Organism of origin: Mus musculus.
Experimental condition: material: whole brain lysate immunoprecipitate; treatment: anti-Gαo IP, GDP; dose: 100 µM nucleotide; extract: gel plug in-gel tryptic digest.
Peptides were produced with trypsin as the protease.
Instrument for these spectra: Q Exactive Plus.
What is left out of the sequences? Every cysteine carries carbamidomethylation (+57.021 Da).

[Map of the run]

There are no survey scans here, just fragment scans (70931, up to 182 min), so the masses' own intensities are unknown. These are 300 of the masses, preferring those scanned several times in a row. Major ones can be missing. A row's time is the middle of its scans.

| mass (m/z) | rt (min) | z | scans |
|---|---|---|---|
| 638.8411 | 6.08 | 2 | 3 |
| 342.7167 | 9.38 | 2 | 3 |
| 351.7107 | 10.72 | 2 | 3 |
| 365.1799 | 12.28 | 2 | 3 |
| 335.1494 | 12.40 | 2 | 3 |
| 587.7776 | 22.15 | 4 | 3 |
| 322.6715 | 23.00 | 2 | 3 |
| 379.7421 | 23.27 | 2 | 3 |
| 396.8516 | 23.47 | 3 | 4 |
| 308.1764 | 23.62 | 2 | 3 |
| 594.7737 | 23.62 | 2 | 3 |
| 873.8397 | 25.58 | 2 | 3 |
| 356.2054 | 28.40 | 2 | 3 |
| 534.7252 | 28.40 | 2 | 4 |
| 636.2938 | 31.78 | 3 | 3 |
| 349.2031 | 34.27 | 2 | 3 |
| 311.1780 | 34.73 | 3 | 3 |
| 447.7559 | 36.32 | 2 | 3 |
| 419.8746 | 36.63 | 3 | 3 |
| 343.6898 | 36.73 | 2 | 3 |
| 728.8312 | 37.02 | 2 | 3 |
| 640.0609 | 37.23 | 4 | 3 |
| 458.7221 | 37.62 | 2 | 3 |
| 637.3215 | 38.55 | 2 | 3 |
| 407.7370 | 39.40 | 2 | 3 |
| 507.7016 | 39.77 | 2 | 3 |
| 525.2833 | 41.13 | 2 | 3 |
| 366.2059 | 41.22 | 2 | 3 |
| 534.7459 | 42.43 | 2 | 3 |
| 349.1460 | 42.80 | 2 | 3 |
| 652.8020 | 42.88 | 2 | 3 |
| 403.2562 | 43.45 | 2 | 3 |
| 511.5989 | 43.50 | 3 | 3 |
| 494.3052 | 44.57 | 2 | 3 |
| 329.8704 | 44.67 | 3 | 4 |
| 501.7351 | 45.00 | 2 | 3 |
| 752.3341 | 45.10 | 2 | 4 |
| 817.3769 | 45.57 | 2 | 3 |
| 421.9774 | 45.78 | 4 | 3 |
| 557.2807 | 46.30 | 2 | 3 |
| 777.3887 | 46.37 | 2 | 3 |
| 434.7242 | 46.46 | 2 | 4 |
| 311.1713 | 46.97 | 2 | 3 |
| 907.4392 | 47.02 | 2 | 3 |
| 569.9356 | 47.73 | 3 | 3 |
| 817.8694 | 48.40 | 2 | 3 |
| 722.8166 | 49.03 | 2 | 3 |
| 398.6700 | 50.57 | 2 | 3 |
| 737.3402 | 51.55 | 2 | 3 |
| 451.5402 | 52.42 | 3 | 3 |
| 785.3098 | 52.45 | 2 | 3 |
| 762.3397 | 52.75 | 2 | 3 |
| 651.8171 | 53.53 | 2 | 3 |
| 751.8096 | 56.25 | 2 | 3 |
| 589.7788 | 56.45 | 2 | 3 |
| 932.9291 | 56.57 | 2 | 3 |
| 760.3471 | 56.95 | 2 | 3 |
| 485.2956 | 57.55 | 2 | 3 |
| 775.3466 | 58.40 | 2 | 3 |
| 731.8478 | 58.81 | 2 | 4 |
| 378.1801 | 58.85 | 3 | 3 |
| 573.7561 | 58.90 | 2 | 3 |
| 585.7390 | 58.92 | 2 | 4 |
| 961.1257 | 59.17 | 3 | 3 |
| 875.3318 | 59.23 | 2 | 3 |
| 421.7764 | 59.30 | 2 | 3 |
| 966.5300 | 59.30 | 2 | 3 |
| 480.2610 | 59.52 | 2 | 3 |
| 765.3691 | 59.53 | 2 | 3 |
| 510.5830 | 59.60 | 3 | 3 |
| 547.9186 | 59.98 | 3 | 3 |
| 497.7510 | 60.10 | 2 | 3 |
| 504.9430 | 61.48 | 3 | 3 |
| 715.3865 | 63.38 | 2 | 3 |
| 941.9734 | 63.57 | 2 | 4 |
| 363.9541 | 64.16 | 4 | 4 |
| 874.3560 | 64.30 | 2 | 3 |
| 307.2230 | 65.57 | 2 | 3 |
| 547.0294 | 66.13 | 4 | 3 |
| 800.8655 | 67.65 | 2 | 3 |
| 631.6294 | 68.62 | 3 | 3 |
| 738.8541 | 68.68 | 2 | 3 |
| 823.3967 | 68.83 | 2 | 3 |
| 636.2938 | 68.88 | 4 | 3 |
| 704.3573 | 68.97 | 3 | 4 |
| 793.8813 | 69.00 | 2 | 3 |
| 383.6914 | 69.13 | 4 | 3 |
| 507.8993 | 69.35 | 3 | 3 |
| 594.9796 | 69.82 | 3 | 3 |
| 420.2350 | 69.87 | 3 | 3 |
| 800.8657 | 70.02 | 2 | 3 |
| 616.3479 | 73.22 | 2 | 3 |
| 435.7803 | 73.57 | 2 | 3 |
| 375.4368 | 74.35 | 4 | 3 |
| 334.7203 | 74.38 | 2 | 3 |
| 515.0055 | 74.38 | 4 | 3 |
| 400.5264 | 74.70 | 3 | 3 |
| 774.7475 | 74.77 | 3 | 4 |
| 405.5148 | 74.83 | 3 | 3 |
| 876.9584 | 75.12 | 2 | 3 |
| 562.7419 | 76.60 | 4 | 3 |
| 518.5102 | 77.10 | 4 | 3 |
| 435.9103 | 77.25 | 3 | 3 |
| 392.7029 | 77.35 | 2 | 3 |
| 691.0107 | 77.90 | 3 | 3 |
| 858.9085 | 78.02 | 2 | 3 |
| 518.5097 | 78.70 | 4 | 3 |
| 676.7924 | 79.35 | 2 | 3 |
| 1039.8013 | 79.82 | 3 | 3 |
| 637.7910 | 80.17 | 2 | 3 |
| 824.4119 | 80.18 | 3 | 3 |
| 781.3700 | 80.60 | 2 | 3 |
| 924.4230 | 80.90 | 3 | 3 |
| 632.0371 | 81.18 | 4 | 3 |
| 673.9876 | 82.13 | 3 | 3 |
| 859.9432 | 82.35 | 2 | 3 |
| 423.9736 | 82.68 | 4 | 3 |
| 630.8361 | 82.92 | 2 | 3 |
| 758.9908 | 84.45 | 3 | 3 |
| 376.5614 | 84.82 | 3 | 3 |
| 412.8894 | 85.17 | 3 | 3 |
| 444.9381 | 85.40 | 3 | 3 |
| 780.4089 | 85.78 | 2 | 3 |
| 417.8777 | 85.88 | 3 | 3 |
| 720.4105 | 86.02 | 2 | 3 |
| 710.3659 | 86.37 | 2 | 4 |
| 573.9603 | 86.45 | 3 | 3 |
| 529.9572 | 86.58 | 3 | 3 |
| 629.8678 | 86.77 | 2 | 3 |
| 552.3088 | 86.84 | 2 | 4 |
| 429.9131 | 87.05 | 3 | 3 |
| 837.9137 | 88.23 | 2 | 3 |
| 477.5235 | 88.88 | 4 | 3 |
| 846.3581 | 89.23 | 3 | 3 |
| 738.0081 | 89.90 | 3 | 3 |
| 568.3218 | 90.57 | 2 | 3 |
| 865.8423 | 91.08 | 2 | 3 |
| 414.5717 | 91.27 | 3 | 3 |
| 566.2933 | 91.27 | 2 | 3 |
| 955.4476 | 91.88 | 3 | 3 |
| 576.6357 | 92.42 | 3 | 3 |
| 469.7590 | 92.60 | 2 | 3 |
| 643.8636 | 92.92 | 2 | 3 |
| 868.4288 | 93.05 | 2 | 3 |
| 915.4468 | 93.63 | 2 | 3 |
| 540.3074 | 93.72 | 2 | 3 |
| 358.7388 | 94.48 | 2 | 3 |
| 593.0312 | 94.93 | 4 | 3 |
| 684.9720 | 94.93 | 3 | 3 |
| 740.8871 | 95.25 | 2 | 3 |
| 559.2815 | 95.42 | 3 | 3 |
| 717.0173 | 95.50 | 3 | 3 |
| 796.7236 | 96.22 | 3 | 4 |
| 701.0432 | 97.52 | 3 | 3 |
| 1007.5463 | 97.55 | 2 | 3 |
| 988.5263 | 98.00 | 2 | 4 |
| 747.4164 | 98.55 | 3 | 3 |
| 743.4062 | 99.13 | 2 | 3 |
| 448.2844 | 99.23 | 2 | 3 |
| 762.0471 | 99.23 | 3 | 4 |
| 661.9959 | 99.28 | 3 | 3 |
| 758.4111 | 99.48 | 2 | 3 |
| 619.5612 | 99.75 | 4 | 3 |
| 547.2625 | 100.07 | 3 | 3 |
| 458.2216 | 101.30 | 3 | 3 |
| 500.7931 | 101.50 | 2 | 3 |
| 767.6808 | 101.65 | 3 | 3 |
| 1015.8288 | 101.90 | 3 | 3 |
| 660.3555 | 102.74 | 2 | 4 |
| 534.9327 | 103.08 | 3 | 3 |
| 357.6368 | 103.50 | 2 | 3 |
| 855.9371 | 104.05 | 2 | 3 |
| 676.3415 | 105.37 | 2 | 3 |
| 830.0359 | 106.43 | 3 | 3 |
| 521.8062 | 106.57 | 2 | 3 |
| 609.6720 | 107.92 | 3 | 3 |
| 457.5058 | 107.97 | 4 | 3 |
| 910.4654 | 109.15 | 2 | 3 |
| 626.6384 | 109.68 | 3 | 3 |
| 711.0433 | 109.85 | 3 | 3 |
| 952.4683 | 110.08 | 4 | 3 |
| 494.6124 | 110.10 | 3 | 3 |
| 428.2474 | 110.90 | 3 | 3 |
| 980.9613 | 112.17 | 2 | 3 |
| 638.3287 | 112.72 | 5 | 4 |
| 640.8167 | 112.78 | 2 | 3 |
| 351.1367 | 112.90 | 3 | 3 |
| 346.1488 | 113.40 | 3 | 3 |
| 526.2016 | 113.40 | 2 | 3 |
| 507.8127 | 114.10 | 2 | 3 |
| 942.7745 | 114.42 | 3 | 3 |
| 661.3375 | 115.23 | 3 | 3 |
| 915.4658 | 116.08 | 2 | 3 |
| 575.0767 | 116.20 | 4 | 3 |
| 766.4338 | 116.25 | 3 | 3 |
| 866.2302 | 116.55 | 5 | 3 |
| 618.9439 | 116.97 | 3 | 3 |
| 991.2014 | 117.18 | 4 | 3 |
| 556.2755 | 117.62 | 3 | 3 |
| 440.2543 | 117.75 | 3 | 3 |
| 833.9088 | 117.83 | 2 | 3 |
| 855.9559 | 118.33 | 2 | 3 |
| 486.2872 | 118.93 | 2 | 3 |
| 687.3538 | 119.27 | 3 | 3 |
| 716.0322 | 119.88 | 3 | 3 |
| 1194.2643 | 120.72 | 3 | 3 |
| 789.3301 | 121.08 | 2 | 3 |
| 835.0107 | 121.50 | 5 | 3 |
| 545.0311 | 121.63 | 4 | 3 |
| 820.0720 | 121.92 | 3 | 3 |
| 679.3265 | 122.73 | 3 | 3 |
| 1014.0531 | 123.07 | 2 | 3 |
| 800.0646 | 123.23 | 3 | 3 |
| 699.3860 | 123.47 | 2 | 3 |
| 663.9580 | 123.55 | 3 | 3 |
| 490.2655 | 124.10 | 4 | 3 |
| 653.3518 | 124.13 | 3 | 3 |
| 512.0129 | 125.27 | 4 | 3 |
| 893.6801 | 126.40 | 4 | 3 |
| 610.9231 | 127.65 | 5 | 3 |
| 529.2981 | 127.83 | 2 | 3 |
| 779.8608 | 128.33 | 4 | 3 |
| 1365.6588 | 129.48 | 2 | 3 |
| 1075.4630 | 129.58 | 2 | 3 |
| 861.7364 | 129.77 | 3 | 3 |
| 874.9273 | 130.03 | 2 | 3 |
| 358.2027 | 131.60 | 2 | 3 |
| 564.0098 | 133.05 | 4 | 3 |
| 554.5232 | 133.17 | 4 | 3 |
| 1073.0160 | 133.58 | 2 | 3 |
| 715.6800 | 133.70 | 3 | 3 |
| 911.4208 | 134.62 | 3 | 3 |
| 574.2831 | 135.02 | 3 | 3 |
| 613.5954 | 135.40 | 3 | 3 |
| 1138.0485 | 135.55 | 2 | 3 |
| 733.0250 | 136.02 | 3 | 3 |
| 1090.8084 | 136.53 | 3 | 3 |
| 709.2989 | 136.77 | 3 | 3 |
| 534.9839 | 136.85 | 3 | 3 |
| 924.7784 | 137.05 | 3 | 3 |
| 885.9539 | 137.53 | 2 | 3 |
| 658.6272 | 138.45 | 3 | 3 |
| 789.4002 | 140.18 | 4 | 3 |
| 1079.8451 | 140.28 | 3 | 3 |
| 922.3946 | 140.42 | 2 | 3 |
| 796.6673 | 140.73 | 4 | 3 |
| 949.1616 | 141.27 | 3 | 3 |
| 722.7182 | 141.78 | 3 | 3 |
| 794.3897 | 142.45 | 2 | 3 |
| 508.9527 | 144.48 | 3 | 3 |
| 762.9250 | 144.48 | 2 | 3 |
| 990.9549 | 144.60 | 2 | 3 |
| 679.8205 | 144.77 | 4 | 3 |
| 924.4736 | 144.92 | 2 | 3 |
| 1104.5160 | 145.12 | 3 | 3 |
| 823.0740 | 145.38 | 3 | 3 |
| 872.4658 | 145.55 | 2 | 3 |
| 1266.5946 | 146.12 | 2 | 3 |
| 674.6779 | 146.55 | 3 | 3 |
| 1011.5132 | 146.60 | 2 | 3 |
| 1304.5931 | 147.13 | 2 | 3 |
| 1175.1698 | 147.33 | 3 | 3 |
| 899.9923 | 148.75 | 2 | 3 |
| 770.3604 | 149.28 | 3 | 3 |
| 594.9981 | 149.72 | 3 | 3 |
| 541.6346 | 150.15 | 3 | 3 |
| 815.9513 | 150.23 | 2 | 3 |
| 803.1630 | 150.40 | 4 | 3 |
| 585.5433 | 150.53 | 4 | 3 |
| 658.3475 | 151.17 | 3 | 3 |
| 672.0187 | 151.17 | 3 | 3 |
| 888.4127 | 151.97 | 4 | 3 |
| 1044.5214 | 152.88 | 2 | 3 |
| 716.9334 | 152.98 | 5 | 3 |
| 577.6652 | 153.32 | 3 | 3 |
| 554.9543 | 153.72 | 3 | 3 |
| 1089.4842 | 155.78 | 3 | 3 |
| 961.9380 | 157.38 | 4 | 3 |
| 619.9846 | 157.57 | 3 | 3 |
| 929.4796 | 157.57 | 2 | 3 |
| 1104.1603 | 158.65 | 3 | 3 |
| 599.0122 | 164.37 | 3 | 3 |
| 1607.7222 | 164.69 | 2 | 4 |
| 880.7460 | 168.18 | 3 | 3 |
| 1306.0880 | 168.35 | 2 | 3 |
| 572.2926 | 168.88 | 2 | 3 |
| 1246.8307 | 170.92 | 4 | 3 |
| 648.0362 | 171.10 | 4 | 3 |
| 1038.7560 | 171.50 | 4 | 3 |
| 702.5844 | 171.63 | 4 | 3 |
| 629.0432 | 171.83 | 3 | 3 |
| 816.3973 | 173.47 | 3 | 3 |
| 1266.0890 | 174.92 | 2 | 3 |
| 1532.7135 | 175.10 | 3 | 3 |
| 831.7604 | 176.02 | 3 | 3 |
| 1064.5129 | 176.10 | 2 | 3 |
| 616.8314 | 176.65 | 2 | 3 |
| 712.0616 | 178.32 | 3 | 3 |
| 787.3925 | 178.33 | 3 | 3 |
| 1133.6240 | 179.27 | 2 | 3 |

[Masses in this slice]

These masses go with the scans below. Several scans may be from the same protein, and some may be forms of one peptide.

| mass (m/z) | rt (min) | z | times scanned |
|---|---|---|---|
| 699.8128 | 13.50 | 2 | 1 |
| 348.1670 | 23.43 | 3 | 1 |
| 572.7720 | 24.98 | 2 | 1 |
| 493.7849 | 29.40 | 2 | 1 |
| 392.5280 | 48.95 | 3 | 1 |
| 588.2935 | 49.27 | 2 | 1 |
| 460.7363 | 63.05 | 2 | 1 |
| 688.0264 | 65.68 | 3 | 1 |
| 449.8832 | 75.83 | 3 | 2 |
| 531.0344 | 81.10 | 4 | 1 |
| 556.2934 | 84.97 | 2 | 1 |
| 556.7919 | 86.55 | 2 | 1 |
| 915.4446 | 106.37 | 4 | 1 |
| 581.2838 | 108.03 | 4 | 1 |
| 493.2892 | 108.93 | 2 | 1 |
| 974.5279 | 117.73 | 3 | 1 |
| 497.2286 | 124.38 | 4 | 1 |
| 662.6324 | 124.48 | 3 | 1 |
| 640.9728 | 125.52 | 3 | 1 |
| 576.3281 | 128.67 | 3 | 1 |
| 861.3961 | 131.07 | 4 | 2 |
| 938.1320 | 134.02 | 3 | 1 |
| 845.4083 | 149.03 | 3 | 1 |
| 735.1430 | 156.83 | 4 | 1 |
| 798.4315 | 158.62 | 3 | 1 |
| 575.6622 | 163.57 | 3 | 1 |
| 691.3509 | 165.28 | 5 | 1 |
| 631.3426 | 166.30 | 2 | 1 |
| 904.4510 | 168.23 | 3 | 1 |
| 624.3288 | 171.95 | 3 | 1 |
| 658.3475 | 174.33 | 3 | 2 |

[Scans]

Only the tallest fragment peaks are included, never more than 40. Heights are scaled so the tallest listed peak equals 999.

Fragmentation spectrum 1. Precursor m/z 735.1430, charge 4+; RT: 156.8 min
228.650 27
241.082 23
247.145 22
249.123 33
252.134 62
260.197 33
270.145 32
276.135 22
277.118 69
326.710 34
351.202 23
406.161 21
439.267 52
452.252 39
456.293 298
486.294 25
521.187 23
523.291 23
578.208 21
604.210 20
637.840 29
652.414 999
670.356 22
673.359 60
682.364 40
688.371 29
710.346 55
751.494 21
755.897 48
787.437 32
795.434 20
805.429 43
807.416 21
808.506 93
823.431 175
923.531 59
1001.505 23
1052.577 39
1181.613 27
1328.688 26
Match: HKSEVEIPATVTAFVFEEDGVPVPALR
P(correct): 90%
Lower-ranked matches: nothing close
Protein: Beta-adducin (Add2, Q9QYB8)
Peak assignments: y(4)²⁺ at 228.650; internal-FV at 247.145; internal-FE-CO at 249.123; internal-PAT-H2O at 252.134; internal-PAT at 270.145; internal-FE at 277.118; y(6)²⁺ at 326.710; internal-FEE at 406.161; y(4)-NH3 at 439.267; y(4) at 456.293; internal-FEED at 521.187; b(12)-H2O²⁺ at 637.840; y(6) at 652.414; b(13)-H2O²⁺ at 673.359; b(13)²⁺ at 682.364; b(6) at 710.346; b(14)²⁺ at 755.897; a(7) at 795.434; b(15)²⁺ at 805.429; y(8) at 808.506; b(7) at 823.431; y(9) at 923.531; y(10) at 1052.577; y(11) at 1181.613; y(12) at 1328.688

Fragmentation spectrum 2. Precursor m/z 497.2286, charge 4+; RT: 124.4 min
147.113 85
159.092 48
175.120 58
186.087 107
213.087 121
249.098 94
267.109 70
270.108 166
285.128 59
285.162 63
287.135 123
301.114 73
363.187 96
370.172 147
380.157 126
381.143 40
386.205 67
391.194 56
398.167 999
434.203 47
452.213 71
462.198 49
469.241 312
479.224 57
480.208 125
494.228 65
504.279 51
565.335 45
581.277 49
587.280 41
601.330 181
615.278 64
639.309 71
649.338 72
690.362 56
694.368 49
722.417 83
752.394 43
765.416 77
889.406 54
Match: EHMTTNVFHFTFMSEK
P(correct): 90%
Lower-ranked matches: nothing close
Protein: Acyl-coenzyme A thioesterase 9, mitochondrial (Acot9, Q9R0X4) (or a close relative)
Peak assignments: y(1) at 147.113; b(2)-H2O at 249.098; b(2) at 267.109; y(3) at 363.187; y(4) at 494.228; y(7) at 889.406

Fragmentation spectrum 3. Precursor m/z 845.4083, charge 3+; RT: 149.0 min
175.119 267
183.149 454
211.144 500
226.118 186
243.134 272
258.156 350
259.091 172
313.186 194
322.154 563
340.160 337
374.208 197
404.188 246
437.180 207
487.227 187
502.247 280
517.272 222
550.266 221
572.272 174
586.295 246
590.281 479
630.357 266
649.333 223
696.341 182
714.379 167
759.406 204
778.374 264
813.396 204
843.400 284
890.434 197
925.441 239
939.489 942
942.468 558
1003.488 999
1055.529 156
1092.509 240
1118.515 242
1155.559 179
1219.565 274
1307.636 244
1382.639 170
Match: IENPNQFVPLYTDPQEVLDM[+15.9949]R
P(correct): 90%
Lower-ranked matches: nothing close
Protein: Beta-adducin (Add2, Q9QYB8)
Peak assignments: y(1) at 175.119; internal-PL-CO at 183.149; internal-PL at 211.144; internal-PQ at 226.118; b(2) at 243.134; y(2)-CH4SO at 258.156; y(2) at 322.154; internal-PNQ at 340.160; internal-PLY at 374.208; y(3) at 437.180; internal-PNQF at 487.227; y(8)²⁺ at 502.247; y(4) at 550.266; internal-PNQFV at 586.295; internal-PLYTD at 590.281; y(5) at 649.333; y(6)-CH4SO at 714.379; y(6) at 778.374; b(7) at 843.400; b(8)-NH3 at 925.441; y(8)-CH4SO at 939.489; b(8) at 942.468; y(8) at 1003.488; y(9) at 1118.515; y(10)-CH4SO at 1155.559; y(10) at 1219.565
Looks chimeric with: IAQLEEELEEEQSNMELLNDR [z=3] - b(3) at 313.186; y(3) at 404.188; y(4) at 517.272; y(5) at 630.357; b(7) at 813.396; y(7) at 890.434; b(9) at 1055.529

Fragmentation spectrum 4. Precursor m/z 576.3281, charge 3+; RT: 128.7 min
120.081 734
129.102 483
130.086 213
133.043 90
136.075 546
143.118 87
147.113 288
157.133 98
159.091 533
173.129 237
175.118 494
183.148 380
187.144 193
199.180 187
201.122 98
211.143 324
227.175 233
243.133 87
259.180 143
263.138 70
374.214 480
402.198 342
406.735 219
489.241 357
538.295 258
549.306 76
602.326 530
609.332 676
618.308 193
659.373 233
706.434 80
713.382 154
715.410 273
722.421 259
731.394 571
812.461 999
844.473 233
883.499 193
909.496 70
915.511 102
Match: KTATDTLIAPLLDAGAR
P(correct): 99%
Lower-ranked matches: nothing close
Protein: Pannexin-2 (Panx2, Q6IMP4)
Peak assignments: y(1) at 175.118; internal-PL-CO at 183.148; internal-LI-CO at 199.180; internal-PL at 211.143; internal-LI at 227.175; y(4) at 374.214; y(8)²⁺ at 406.735; y(5) at 489.241; y(6) at 602.326; b(6) at 618.308; b(7)-H2O at 713.382; y(7) at 715.410; b(7) at 731.394; y(8) at 812.461; b(8) at 844.473; y(9) at 883.499; b(9) at 915.511

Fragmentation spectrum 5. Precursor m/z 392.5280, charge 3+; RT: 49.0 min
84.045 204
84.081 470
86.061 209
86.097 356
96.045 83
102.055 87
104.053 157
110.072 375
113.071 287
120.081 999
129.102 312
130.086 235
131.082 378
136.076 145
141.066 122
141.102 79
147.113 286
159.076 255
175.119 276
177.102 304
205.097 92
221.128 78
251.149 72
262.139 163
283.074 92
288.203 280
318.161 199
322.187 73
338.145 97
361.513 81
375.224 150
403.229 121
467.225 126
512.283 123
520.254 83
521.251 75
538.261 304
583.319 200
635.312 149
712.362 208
Match: GTTGFEAHIDK
P(correct): 99%
Lower-ranked matches: nothing close
Protein: Glutamate decarboxylase 2 (Gad2, P48320)
Peak assignments: Imm-E-H2O at 84.045; Imm-K-NH3 at 84.081; Imm-L/I at 86.097; Imm-E at 102.055; Imm-H at 110.072; Imm-F at 120.081; y(1)-H2O at 129.102; y(1)-NH3 at 130.086; a(2) at 131.082; b(2)-H2O at 141.066; y(1) at 147.113; b(2) at 159.076; internal-GF-CO at 177.102; internal-GF at 205.097; internal-HI at 251.149; y(2) at 262.139; internal-AHI at 322.187; internal-EAH at 338.145; y(3) at 375.224; y(4) at 512.283; y(5) at 583.319; y(6) at 712.362

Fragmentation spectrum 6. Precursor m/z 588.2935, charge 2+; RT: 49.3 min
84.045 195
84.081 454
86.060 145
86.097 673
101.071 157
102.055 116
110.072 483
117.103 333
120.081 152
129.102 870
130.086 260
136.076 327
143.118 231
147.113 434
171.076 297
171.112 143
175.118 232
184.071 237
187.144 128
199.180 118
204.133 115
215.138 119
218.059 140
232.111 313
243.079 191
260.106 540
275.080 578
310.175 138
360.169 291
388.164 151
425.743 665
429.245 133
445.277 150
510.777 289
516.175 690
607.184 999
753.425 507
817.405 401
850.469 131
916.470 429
Match: VCVNEEGIQK
P(correct): 90%
Lower-ranked matches: nothing close
Protein: Dihydroxyacetone phosphate acyltransferase (Gnpat, P98192)
Peak assignments: Imm-E-H2O at 84.045; Imm-K-NH3 at 84.081; Imm-L/I at 86.097; Imm-Q at 101.071; Imm-E at 102.055; y(1)-H2O at 129.102; y(1)-NH3 at 130.086; y(1) at 147.113; a(2) at 232.111; b(2) at 260.106; y(4) at 445.277; y(7) at 817.405; y(8) at 916.470

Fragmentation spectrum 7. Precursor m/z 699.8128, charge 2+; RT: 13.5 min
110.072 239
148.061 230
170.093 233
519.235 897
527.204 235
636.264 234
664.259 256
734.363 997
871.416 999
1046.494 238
Match: NMSGHHSKPCSR with an M+1 precursor
P(correct): 80%
Lower-ranked matches: nothing close
Protein: Rho GTPase-activating protein 32 (Arhgap32, Q811P8), if the peptide is right
Peak assignments: Imm-H at 110.072; y(4) at 519.235; b(5) at 527.204; a(6) at 636.264; b(6) at 664.259; y(6) at 734.363; y(7) at 871.416

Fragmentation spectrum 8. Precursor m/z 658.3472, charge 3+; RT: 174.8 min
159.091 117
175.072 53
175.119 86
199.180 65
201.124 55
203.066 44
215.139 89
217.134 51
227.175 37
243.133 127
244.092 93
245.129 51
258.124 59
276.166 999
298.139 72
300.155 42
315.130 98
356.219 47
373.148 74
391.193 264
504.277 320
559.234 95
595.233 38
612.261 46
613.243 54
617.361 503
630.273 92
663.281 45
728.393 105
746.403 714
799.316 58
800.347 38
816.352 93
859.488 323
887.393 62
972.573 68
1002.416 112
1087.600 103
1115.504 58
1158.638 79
Match: unassigned
Part of the spectrum fits: DSLNEAWADLLELLDTR [z=3] - y(1) at 175.119; b(2) at 203.066; y(2) at 276.166; y(3) at 391.193; y(4) at 504.277; b(5) at 559.234; y(5) at 617.361; b(6) at 630.273; y(6) at 746.403; b(7) at 816.352; y(7) at 859.488; b(8) at 887.393; y(8) at 972.573; b(9) at 1002.416; y(9) at 1087.600; b(10) at 1115.504; y(10) at 1158.638

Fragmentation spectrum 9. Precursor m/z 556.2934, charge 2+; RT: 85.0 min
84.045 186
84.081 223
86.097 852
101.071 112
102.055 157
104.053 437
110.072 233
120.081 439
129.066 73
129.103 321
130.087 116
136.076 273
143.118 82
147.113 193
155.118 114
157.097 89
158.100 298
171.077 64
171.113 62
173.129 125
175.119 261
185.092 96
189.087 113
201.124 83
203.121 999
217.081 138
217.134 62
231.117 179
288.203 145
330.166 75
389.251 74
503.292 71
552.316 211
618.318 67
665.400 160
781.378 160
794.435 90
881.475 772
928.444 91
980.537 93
Match: MVSEIYLTR
P(correct): 99%
Lower-ranked matches: nothing close
Protein: Plexin-A1 (Plxna1, P70206) (or a close relative)
Peak assignments: Imm-E-H2O at 84.045; Imm-L/I at 86.097; Imm-E at 102.055; Imm-M at 104.053; Imm-Y at 136.076; y(1) at 175.119; internal-SE-CO at 189.087; a(2) at 203.121; internal-SE at 217.081; b(2) at 231.117; internal-SEI at 330.166; y(3) at 389.251; y(4) at 552.316; y(5) at 665.400; y(6) at 794.435; y(7) at 881.475; y(8) at 980.537

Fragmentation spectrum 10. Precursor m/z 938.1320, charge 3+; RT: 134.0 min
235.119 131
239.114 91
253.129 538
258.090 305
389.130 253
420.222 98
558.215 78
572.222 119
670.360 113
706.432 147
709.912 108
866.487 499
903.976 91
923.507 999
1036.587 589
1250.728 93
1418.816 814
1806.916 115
Match: GASTDSGIDTTPCMPATILGPVHLTGSR
P(correct): 90%
Lower-ranked matches: nothing close
Protein: Signal-induced proliferation-associated 1-like protein 2 (Sipa1l2, Q80TE4)
Peak assignments: internal-PC at 258.090; internal-PCM at 389.130; y(4) at 420.222; b(7)-H2O at 558.215; y(6) at 670.360; y(14)²⁺ at 709.912; y(8) at 866.487; y(17)²⁺ at 903.976; y(9) at 923.507; y(10) at 1036.587; y(12) at 1250.728; y(14) at 1418.816

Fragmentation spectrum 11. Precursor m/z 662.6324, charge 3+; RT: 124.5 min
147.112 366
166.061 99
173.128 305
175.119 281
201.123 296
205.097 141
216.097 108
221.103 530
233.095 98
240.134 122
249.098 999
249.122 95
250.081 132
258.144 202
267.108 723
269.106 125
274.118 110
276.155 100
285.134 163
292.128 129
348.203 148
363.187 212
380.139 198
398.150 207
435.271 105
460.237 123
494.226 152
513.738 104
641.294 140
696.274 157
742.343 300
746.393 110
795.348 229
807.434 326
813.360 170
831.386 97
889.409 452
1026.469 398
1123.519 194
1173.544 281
Same neutral mass as scan 2, at another charge and at about the same time. Shared peaks include that scan's b(2), y(1), y(3), y(4) and y(7).
Match: EHMTTNVFHFTFMSEK
P(correct): 99%
Lower-ranked matches: nothing close
Protein: Acyl-coenzyme A thioesterase 9, mitochondrial (Acot9, Q9R0X4) (or a close relative)
Peak assignments: y(1) at 147.112; internal-TN at 216.097; internal-MT at 233.095; b(2)-H2O at 249.098; internal-FT at 249.122; y(2)-H2O at 258.144; b(2) at 267.108; internal-HM at 269.106; y(2) at 276.155; internal-FH at 285.134; y(3) at 363.187; b(3)-H2O at 380.139; b(3) at 398.150; y(4) at 494.226; y(8)²⁺ at 513.738; y(5) at 641.294; b(6)-H2O at 696.274; y(6) at 742.343; b(7)-H2O at 795.348; b(7) at 813.360; y(7) at 889.409; y(8) at 1026.469; y(9) at 1173.544

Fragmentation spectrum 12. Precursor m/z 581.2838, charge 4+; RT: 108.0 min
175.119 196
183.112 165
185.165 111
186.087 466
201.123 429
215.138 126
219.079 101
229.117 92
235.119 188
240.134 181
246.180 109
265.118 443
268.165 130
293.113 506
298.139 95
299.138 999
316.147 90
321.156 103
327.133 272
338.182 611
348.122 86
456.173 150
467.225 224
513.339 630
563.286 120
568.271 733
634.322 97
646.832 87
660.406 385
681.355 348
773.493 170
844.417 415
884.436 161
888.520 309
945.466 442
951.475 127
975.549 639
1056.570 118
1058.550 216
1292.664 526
Match: YYEVSMEKPHLTYLTEYR
P(correct): 99%
Lower-ranked matches: nothing close
Protein: Coronin-2A (Coro2a, Q8C0P5)
Peak assignments: y(1) at 175.119; internal-EV-CO at 201.123; internal-LT at 215.138; internal-SM at 219.079; internal-EV at 229.117; internal-PH at 235.119; internal-TY at 265.118; internal-YE at 293.113; internal-EVS-H2O at 298.139; a(2) at 299.138; internal-EVS at 316.147; y(2)-NH3 at 321.156; b(2) at 327.133; y(2) at 338.182; internal-SME at 348.122; b(3) at 456.173; y(3) at 467.225; y(4) at 568.271; y(10)²⁺ at 646.832; y(5) at 681.355; y(6) at 844.417; y(14)²⁺ at 884.436; y(7) at 945.466; y(8) at 1058.550; y(10) at 1292.664

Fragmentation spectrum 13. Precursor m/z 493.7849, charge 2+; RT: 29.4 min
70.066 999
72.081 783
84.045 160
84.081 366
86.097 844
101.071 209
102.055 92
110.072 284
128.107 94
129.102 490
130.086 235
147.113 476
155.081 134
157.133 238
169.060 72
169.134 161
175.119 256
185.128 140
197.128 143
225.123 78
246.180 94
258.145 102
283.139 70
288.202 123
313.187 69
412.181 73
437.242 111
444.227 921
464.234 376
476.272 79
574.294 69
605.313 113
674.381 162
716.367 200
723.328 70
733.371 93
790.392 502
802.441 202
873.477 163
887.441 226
Match: LAQIREEK
P(correct): 99%
Lower-ranked matches: nothing close
Protein: Cytoplasmic dynein 1 intermediate chain 1 (Dync1i1, O88485) (or a close relative)
Peak assignments: Imm-E-H2O at 84.045; Imm-K-NH3 at 84.081; Imm-L/I at 86.097; Imm-Q at 101.071; Imm-E at 102.055; y(1)-H2O at 129.102; y(1)-NH3 at 130.086; y(1) at 147.113; a(2) at 157.133; b(2) at 185.128; y(2)-H2O at 258.145; b(3) at 313.187; y(7)²⁺ at 437.242; y(5) at 674.381; y(6) at 802.441; y(7) at 873.477

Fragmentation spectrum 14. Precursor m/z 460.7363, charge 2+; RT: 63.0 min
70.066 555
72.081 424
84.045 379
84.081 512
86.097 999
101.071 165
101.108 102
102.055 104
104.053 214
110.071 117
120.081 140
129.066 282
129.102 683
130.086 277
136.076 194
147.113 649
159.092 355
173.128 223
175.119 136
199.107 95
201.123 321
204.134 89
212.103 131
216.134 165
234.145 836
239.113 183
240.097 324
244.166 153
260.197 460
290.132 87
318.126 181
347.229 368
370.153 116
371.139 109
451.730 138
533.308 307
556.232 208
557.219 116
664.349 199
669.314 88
Match: no confident match

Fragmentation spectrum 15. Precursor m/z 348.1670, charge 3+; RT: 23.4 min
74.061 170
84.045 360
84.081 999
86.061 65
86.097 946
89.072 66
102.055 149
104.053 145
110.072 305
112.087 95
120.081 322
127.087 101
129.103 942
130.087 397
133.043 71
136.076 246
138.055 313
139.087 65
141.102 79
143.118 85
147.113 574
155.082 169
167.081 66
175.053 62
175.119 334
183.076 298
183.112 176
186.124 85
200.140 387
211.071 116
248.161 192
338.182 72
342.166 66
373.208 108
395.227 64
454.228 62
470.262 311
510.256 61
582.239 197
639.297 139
Match: AM[+15.9949]GKEDFTK
P(correct): 99%
Lower-ranked matches: nothing close
Protein: Dihydropyrimidinase-related protein 5 (Dpysl5, Q9EQF6)
Peak assignments: y(1)²⁺ at 74.061; Imm-E-H2O at 84.045; Imm-K-NH3 at 84.081; Imm-E at 102.055; Imm-M at 104.053; Imm-F at 120.081; y(1)-H2O at 129.103; y(1)-NH3 at 130.087; y(1) at 147.113; b(2)-CH4SO at 155.082; y(2) at 248.161; p-H2O³⁺ at 342.166; y(3) at 395.227; y(4) at 510.256; y(5) at 639.297

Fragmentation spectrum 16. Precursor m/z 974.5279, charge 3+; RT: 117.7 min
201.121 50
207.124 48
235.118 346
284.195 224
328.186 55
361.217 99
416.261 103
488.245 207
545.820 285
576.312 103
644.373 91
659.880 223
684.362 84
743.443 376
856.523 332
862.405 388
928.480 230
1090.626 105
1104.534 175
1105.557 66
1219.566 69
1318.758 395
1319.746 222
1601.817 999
Match: no confident match

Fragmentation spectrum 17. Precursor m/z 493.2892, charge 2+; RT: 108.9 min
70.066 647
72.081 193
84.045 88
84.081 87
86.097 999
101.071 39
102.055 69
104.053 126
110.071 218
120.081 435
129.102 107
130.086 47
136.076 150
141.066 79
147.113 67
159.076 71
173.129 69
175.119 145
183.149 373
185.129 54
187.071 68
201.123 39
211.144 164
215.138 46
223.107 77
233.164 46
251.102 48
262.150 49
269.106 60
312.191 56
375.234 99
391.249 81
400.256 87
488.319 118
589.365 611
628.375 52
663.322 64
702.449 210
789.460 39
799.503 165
Match: ADPLTILSR
P(correct): 99%
Lower-ranked matches: nothing close
Protein: Pannexin-2 (Panx2, Q6IMP4)
Peak assignments: Imm-P at 70.066; Imm-L/I at 86.097; a(2) at 159.076; internal-LS-CO at 173.129; y(1) at 175.119; internal-PL-CO at 183.149; b(2) at 187.071; internal-LS at 201.123; internal-PL at 211.144; internal-LT at 215.138; y(2) at 262.150; internal-PLT at 312.191; y(3) at 375.234; y(7)-H2O²⁺ at 391.249; y(7)²⁺ at 400.256; y(4) at 488.319; y(5) at 589.365; y(6) at 702.449; y(7) at 799.503

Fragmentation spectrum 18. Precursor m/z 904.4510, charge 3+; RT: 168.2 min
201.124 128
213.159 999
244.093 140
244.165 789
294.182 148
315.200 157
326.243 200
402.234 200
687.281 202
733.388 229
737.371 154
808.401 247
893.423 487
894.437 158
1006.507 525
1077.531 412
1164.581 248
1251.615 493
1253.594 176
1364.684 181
Match: VLIFTSPCSVDQLSSALCSMLSAPK
P(correct): 99%
Lower-ranked matches: nothing close
Protein: Tuberin (Tsc2, Q61037)
Peak assignments: internal-LS at 201.124; b(2) at 213.159; internal-DQ at 244.093; y(2) at 244.165; y(3) at 315.200; b(3) at 326.243; y(4) at 402.234; y(7) at 733.388; y(8) at 893.423; y(9) at 1006.507; y(10) at 1077.531; y(11) at 1164.581; y(12) at 1251.615; y(13) at 1364.684

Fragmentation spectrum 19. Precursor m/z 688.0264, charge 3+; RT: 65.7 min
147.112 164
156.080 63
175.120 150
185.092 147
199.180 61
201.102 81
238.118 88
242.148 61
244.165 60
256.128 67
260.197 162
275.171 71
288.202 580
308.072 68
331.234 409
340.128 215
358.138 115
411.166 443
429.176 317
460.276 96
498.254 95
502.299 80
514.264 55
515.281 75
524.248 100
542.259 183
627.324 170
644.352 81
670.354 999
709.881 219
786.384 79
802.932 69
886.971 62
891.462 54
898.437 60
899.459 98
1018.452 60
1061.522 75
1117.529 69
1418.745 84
Match: TTSPASVPTAHLIHQTTGSR
P(correct): 90%
Lower-ranked matches: nothing close
Protein: Rho GTPase-activating protein 21 (Arhgap21, Q6DFV3)
Peak assignments: y(1) at 175.120; b(2)-H2O at 185.092; y(13)²⁺ at 709.881; y(7) at 786.384; y(15)²⁺ at 802.932; y(17)²⁺ at 886.971; y(8) at 899.459; y(13) at 1418.745

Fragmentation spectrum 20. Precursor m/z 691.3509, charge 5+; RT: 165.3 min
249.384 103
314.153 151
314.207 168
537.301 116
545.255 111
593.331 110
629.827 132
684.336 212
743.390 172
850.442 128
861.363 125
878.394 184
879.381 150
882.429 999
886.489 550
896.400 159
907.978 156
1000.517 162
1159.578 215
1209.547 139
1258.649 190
Match: LDTNTSTYLMSLLANDTLNIVASDHRPFTTK
P(correct): 90%
Lower-ranked matches: nothing close
Protein: Dihydropyrimidinase-related protein 5 (Dpysl5, Q9EQF6)
Peak assignments: internal-SLL at 314.207; b(5) at 545.255; y(5) at 593.331; y(11)²⁺ at 629.827; y(13)²⁺ at 743.390; b(8)-H2O at 878.394; b(8)-NH3 at 879.381; y(7) at 886.489; b(8) at 896.400; y(16)²⁺ at 907.978; y(18)²⁺ at 1000.517; y(10) at 1159.578; b(11)-H2O at 1209.547; y(11) at 1258.649

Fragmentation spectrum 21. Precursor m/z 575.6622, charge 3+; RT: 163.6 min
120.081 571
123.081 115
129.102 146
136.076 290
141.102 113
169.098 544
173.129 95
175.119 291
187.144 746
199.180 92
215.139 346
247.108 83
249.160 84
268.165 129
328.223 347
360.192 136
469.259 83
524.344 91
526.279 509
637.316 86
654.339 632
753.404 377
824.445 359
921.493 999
Match: TLLLYTVPAVQGFFR
P(correct): 99%
Lower-ranked matches: nothing close
Protein: Serine/threonine-protein kinase mTOR (Mtor, Q9JLN9)
Peak assignments: Imm-F at 120.081; Imm-Y at 136.076; internal-PA-CO at 141.102; internal-PA at 169.098; y(1) at 175.119; a(2) at 187.144; b(2) at 215.139; internal-VPA at 268.165; b(3) at 328.223; y(3) at 469.259; y(4) at 526.279; y(5)-NH3 at 637.316; y(5) at 654.339; y(6) at 753.404; y(7) at 824.445; y(8) at 921.493

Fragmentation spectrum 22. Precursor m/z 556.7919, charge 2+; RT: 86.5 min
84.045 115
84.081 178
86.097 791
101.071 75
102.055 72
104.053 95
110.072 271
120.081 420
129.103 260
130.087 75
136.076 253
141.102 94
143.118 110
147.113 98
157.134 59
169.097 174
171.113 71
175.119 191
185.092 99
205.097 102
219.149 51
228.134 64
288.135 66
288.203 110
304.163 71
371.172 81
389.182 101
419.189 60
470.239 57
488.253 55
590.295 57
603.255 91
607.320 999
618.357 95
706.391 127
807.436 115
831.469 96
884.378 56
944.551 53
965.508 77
Match: FGTTVPFTSR
P(correct): 99%
Lower-ranked matches: nothing close
Protein: Protein PALS2 (Pals2, Q9JLB0)
Peak assignments: Imm-F at 120.081; y(1) at 175.119; b(2) at 205.097; b(3)-H2O at 288.135; y(5)²⁺ at 304.163; b(4)-H2O at 389.182; b(5)-H2O at 488.253; y(5)-NH3 at 590.295; y(5) at 607.320; y(6) at 706.391; y(7) at 807.436; y(9) at 965.508

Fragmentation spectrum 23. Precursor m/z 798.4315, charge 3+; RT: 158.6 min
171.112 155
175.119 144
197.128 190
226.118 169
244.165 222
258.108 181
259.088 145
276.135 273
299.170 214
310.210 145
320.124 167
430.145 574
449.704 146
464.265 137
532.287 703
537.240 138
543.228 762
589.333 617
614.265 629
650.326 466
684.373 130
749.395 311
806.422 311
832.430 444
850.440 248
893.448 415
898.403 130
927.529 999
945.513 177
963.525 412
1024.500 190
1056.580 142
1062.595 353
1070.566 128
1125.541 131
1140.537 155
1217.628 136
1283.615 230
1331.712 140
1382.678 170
Match: HIGNDIVTIVFQEPGALPFTPK
P(correct): 90%
Lower-ranked matches: nothing close
Protein: Signal-induced proliferation-associated 1-like protein 2 (Sipa1l2, Q80TE4)
Peak assignments: internal-IG at 171.112; internal-PGA at 226.118; y(2) at 244.165; internal-QE at 258.108; internal-FQ at 276.135; y(9)²⁺ at 464.265; b(5) at 537.240; y(5) at 589.333; b(6) at 650.326; b(7) at 749.395; b(8)-H2O at 832.430; b(8) at 850.440; y(9) at 927.529; b(9)-H2O at 945.513; b(9) at 963.525; y(10) at 1056.580; b(10) at 1062.595; y(12) at 1331.712

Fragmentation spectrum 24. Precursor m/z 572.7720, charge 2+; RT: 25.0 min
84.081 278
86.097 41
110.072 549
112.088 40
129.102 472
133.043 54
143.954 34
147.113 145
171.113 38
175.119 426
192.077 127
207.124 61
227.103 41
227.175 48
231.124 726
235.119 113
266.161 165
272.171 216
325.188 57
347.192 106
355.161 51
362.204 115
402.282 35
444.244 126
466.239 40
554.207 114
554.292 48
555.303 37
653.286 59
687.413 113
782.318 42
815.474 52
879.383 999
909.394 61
Match: KHPESEFDR
P(correct): 98%
Lower-ranked matches: nothing close
Protein: Rho GTPase-activating protein 32 (Arhgap32, Q811P8)
Peak assignments: Imm-K-NH3 at 84.081; Imm-H at 110.072; Imm-R-NH3 at 112.088; y(1) at 175.119; b(2) at 266.161; y(5) at 653.286; y(7) at 879.383

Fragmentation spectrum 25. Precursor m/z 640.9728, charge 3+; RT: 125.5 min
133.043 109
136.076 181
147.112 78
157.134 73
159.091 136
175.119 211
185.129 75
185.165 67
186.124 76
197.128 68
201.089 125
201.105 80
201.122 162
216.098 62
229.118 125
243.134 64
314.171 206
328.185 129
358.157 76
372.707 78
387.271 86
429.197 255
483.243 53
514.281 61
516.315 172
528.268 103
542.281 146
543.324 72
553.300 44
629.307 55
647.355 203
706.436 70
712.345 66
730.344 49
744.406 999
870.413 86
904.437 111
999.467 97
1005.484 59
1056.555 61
Match: GTFVHSTWTCPMEVLR
P(correct): 99%
Lower-ranked matches: nothing close
Protein: Guanine deaminase (Gda, Q9R111)
Peak assignments: Imm-C(cam) at 133.043; Imm-W at 159.091; y(1) at 175.119; internal-EV-CO at 201.122; internal-EV at 229.118; y(6)²⁺ at 372.707; y(3) at 387.271; y(4) at 516.315; b(6) at 629.307; y(5) at 647.355; b(7)-H2O at 712.345; b(7) at 730.344; y(6) at 744.406; y(7) at 904.437; b(9)-H2O at 999.467; y(8) at 1005.484

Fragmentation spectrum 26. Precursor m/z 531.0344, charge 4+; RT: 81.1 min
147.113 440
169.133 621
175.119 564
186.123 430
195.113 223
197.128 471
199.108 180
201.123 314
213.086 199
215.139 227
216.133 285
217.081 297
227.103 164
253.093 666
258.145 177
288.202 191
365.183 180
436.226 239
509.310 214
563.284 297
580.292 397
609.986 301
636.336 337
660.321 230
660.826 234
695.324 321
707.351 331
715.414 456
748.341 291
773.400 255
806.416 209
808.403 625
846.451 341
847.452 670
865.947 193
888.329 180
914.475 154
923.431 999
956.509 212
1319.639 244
Match: VPPPPVSKPSFSQHSLASMK
P(correct): 90%
Lower-ranked matches: nothing close
Protein: Rho GTPase-activating protein 21 (Arhgap21, Q6DFV3)
Peak assignments: y(1) at 147.113; a(2) at 169.133; b(2) at 197.128; y(3) at 365.183; y(4) at 436.226; internal-PPVSK at 509.310; y(17)³⁺ at 609.986; y(6) at 636.336; y(12)²⁺ at 660.321; y(12)²⁺ M+1 at 660.826; y(7) at 773.400; y(16)²⁺ at 865.947; y(17)²⁺ at 914.475; y(12) at 1319.639

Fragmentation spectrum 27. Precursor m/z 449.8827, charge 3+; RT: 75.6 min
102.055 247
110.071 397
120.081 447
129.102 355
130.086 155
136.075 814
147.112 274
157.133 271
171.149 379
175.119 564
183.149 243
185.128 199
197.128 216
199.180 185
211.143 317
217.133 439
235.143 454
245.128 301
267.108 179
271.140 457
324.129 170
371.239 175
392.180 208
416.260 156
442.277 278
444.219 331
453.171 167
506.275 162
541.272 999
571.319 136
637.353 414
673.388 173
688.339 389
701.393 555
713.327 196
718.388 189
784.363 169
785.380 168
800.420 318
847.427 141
Match: LGEHEFEALM[+15.9949]R
P(correct): 90%
Lower-ranked matches: nothing close
Protein: Beta-adducin (Add2, Q9QYB8)
Peak assignments: Imm-E at 102.055; Imm-H at 110.071; Imm-F at 120.081; y(1) at 175.119; y(4)-NH3²⁺ at 245.128; y(3)-CH4SO at 371.239; y(4)-CH4SO at 442.277; y(4) at 506.275; y(5)-CH4SO at 571.319; b(6) at 713.327; y(6)-CH4SO at 718.388; y(7)-CH4SO at 847.427

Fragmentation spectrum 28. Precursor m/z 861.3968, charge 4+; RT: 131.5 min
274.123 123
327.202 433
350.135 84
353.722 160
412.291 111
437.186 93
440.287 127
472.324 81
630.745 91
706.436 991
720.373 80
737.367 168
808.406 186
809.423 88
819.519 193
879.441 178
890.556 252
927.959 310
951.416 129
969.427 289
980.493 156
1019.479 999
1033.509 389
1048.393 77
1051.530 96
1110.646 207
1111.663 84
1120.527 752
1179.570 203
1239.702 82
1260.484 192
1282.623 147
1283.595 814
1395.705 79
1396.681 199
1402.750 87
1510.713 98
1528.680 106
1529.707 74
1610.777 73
Match: GDADTKDESEETVPNPFSQLTDQELEEYKK
P(correct): 60%
Lower-ranked matches: nothing close
Protein: Beta-adducin (Add2, Q9QYB8), if the peptide is right
Peak assignments: b(12)-H2O²⁺ at 630.745; y(14)²⁺ at 879.441; y(15)²⁺ at 927.959; b(18)-H2O²⁺ at 951.416; y(17)²⁺ at 1033.509; b(10) at 1048.393; b(12)-H2O at 1260.484; y(10) at 1282.623; y(11) at 1395.705; y(13) at 1610.777
Looks chimeric with: VLNLYTPVNEFEER [z=2] - b(3) at 327.202; b(4) at 440.287; y(8) at 1019.479; y(9) at 1120.527; y(10) at 1283.595; y(11) at 1396.681; y(12) at 1510.713

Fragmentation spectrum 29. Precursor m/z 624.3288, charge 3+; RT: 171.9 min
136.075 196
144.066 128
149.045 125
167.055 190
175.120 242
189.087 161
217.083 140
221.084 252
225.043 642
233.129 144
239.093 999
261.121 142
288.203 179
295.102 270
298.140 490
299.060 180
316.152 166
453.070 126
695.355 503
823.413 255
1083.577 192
Match: DTVVLPYFLQFMELR
P(correct): 99%
Lower-ranked matches: nothing close
Protein: A-kinase anchor protein 10, mitochondrial (Akap10, O88845)
Peak assignments: Imm-Y at 136.075; y(1) at 175.120; a(2) at 189.087; b(2) at 217.083; y(2) at 288.203; b(3)-H2O at 298.140; b(3) at 316.152; y(5) at 695.355; y(6) at 823.413; y(8) at 1083.577

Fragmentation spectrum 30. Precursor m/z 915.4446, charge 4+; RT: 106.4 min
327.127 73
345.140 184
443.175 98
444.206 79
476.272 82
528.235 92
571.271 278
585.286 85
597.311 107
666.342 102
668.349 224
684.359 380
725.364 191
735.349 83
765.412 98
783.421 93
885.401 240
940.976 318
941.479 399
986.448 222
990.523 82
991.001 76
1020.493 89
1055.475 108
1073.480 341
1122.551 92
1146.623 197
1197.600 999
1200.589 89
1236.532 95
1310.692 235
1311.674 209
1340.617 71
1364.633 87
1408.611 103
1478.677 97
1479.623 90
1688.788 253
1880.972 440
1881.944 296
Match: RPGASQAGCTSYGDTAVVPSEEKLPSSYSSLTLDK
P(correct): 90%
Lower-ranked matches: nothing close
Protein: Rho GTPase-activating protein 32 (Arhgap32, Q811P8)
Peak assignments: internal-GDTA at 345.140; internal-PSEE at 443.175; y(4) at 476.272; b(11)-H2O²⁺ at 528.235; internal-PSEEK at 571.271; b(6) at 597.311; b(7) at 668.349; internal-PSEEKL at 684.359; b(8) at 725.364; b(9) at 885.401; y(17)²⁺ at 940.976; y(17)²⁺ M+1 at 941.479; b(10) at 986.448; y(18)²⁺ at 990.523; b(11)-H2O at 1055.475; b(11) at 1073.480; y(11) at 1197.600; b(12) at 1236.532; y(12) at 1310.692; b(14) at 1408.611; y(17) at 1880.972

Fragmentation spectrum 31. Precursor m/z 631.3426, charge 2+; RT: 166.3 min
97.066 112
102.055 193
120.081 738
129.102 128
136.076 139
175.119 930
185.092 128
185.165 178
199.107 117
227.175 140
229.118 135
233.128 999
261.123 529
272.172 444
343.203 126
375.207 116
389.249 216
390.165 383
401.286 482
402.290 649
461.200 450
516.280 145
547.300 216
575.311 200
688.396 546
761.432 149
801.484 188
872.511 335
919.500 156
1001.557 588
Match: [+26.0157]-SFEALLADLTR
P(correct): 80%
Lower-ranked matches: nothing close
Protein: Serine/threonine-protein kinase DCLK1 (Dclk1, Q9JLM8), if the peptide is right
Peak assignments: Imm-E at 102.055; Imm-F at 120.081; y(1) at 175.119; internal-LL at 227.175; internal-DL at 229.118; a(2) at 233.128; b(2) at 261.123; y(3) at 389.249; b(3) at 390.165; b(4) at 461.200; y(5) at 575.311; y(6) at 688.396; y(7) at 801.484; y(8) at 872.511; y(9) at 1001.557

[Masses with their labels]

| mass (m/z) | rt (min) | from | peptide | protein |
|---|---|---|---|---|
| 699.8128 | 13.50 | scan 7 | NMSGHHSKPCSR with an M+1 precursor (uncertain) | Arhgap32, if the peptide is right |
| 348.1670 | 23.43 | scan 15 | AM[+15.9949]GKEDFTK | Dpysl5 |
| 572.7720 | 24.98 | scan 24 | KHPESEFDR | Arhgap32 |
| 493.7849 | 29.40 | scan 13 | LAQIREEK | Dync1i1 (or a close relative) |
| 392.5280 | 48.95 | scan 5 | GTTGFEAHIDK | Gad2 |
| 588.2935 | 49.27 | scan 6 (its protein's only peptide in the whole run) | VCVNEEGIQK | Gnpat (rests on one peptide) |
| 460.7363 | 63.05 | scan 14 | unlabelled | - |
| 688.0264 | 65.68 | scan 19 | TTSPASVPTAHLIHQTTGSR | Arhgap21 |
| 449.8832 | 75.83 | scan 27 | LGEHEFEALM[+15.9949]R | Add2 |
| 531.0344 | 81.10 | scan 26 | VPPPPVSKPSFSQHSLASMK | Arhgap21 |
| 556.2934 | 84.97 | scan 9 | MVSEIYLTR | Plxna1 (or a close relative) |
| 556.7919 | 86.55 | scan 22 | FGTTVPFTSR | Pals2 |
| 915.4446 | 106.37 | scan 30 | RPGASQAGCTSYGDTAVVPSEEKLPSSYSSLTLDK | Arhgap32 |
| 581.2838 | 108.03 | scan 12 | YYEVSMEKPHLTYLTEYR | Coro2a |
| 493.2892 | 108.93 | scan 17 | ADPLTILSR | Panx2 |
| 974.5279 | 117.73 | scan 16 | unlabelled | - |
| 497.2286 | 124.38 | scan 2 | EHMTTNVFHFTFMSEK | Acot9 (or a close relative) |
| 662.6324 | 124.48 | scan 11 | EHMTTNVFHFTFMSEK | Acot9 (or a close relative) |
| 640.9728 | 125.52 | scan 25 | GTFVHSTWTCPMEVLR | Gda |
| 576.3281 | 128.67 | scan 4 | KTATDTLIAPLLDAGAR | Panx2 |
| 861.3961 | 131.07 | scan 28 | GDADTKDESEETVPNPFSQLTDQELEEYKK (uncertain) | Add2, if the peptide is right |
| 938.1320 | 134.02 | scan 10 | GASTDSGIDTTPCMPATILGPVHLTGSR | Sipa1l2 |
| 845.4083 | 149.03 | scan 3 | IENPNQFVPLYTDPQEVLDM[+15.9949]R | Add2 |
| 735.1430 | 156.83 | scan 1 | HKSEVEIPATVTAFVFEEDGVPVPALR | Add2 |
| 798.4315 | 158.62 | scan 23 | HIGNDIVTIVFQEPGALPFTPK | Sipa1l2 |
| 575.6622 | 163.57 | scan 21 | TLLLYTVPAVQGFFR | Mtor |
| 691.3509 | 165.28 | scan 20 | LDTNTSTYLMSLLANDTLNIVASDHRPFTTK | Dpysl5 |
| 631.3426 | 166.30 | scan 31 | [+26.0157]-SFEALLADLTR (uncertain) | Dclk1, if the peptide is right |
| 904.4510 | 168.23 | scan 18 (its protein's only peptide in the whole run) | VLIFTSPCSVDQLSSALCSMLSAPK | Tsc2 (rests on one peptide) |
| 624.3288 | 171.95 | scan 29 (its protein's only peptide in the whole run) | DTVVLPYFLQFMELR | Akap10 (rests on one peptide) |
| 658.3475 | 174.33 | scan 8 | unlabelled | - |

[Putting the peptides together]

- Scans 1, 3 and 27: 3 peptides of Beta-adducin (Add2, Q9QYB8). These scans cover residues 360-370, 394-420 and 479-499 of its 725 residues. Scan 28 may belong here too.
- Scans 4 and 17: 2 peptides of Pannexin-2 (Panx2, Q6IMP4). These scans cover residues 467-483 and 611-619 of its 677 residues.
- Scans 10 and 23: 2 peptides of Signal-induced proliferation-associated 1-like protein 2 (Sipa1l2, Q80TE4). These scans cover residues 702-723 and 1261-1288 of its 1722 residues.
- Scans 15 and 20: 2 peptides of Dihydropyrimidinase-related protein 5 (Dpysl5, Q9EQF6). These scans cover residues 302-332 and 335-343 of its 564 residues.
- Scans 19 and 26: 2 peptides of Rho GTPase-activating protein 21 (Arhgap21, Q6DFV3). These scans cover residues 313-332 and 622-641 of its 1945 residues.
- Scans 24 and 30: 2 peptides of Rho GTPase-activating protein 32 (Arhgap32, Q811P8). These scans cover residues 1063-1097 and 1833-1841 of its 2089 residues. Scan 7 may belong here too.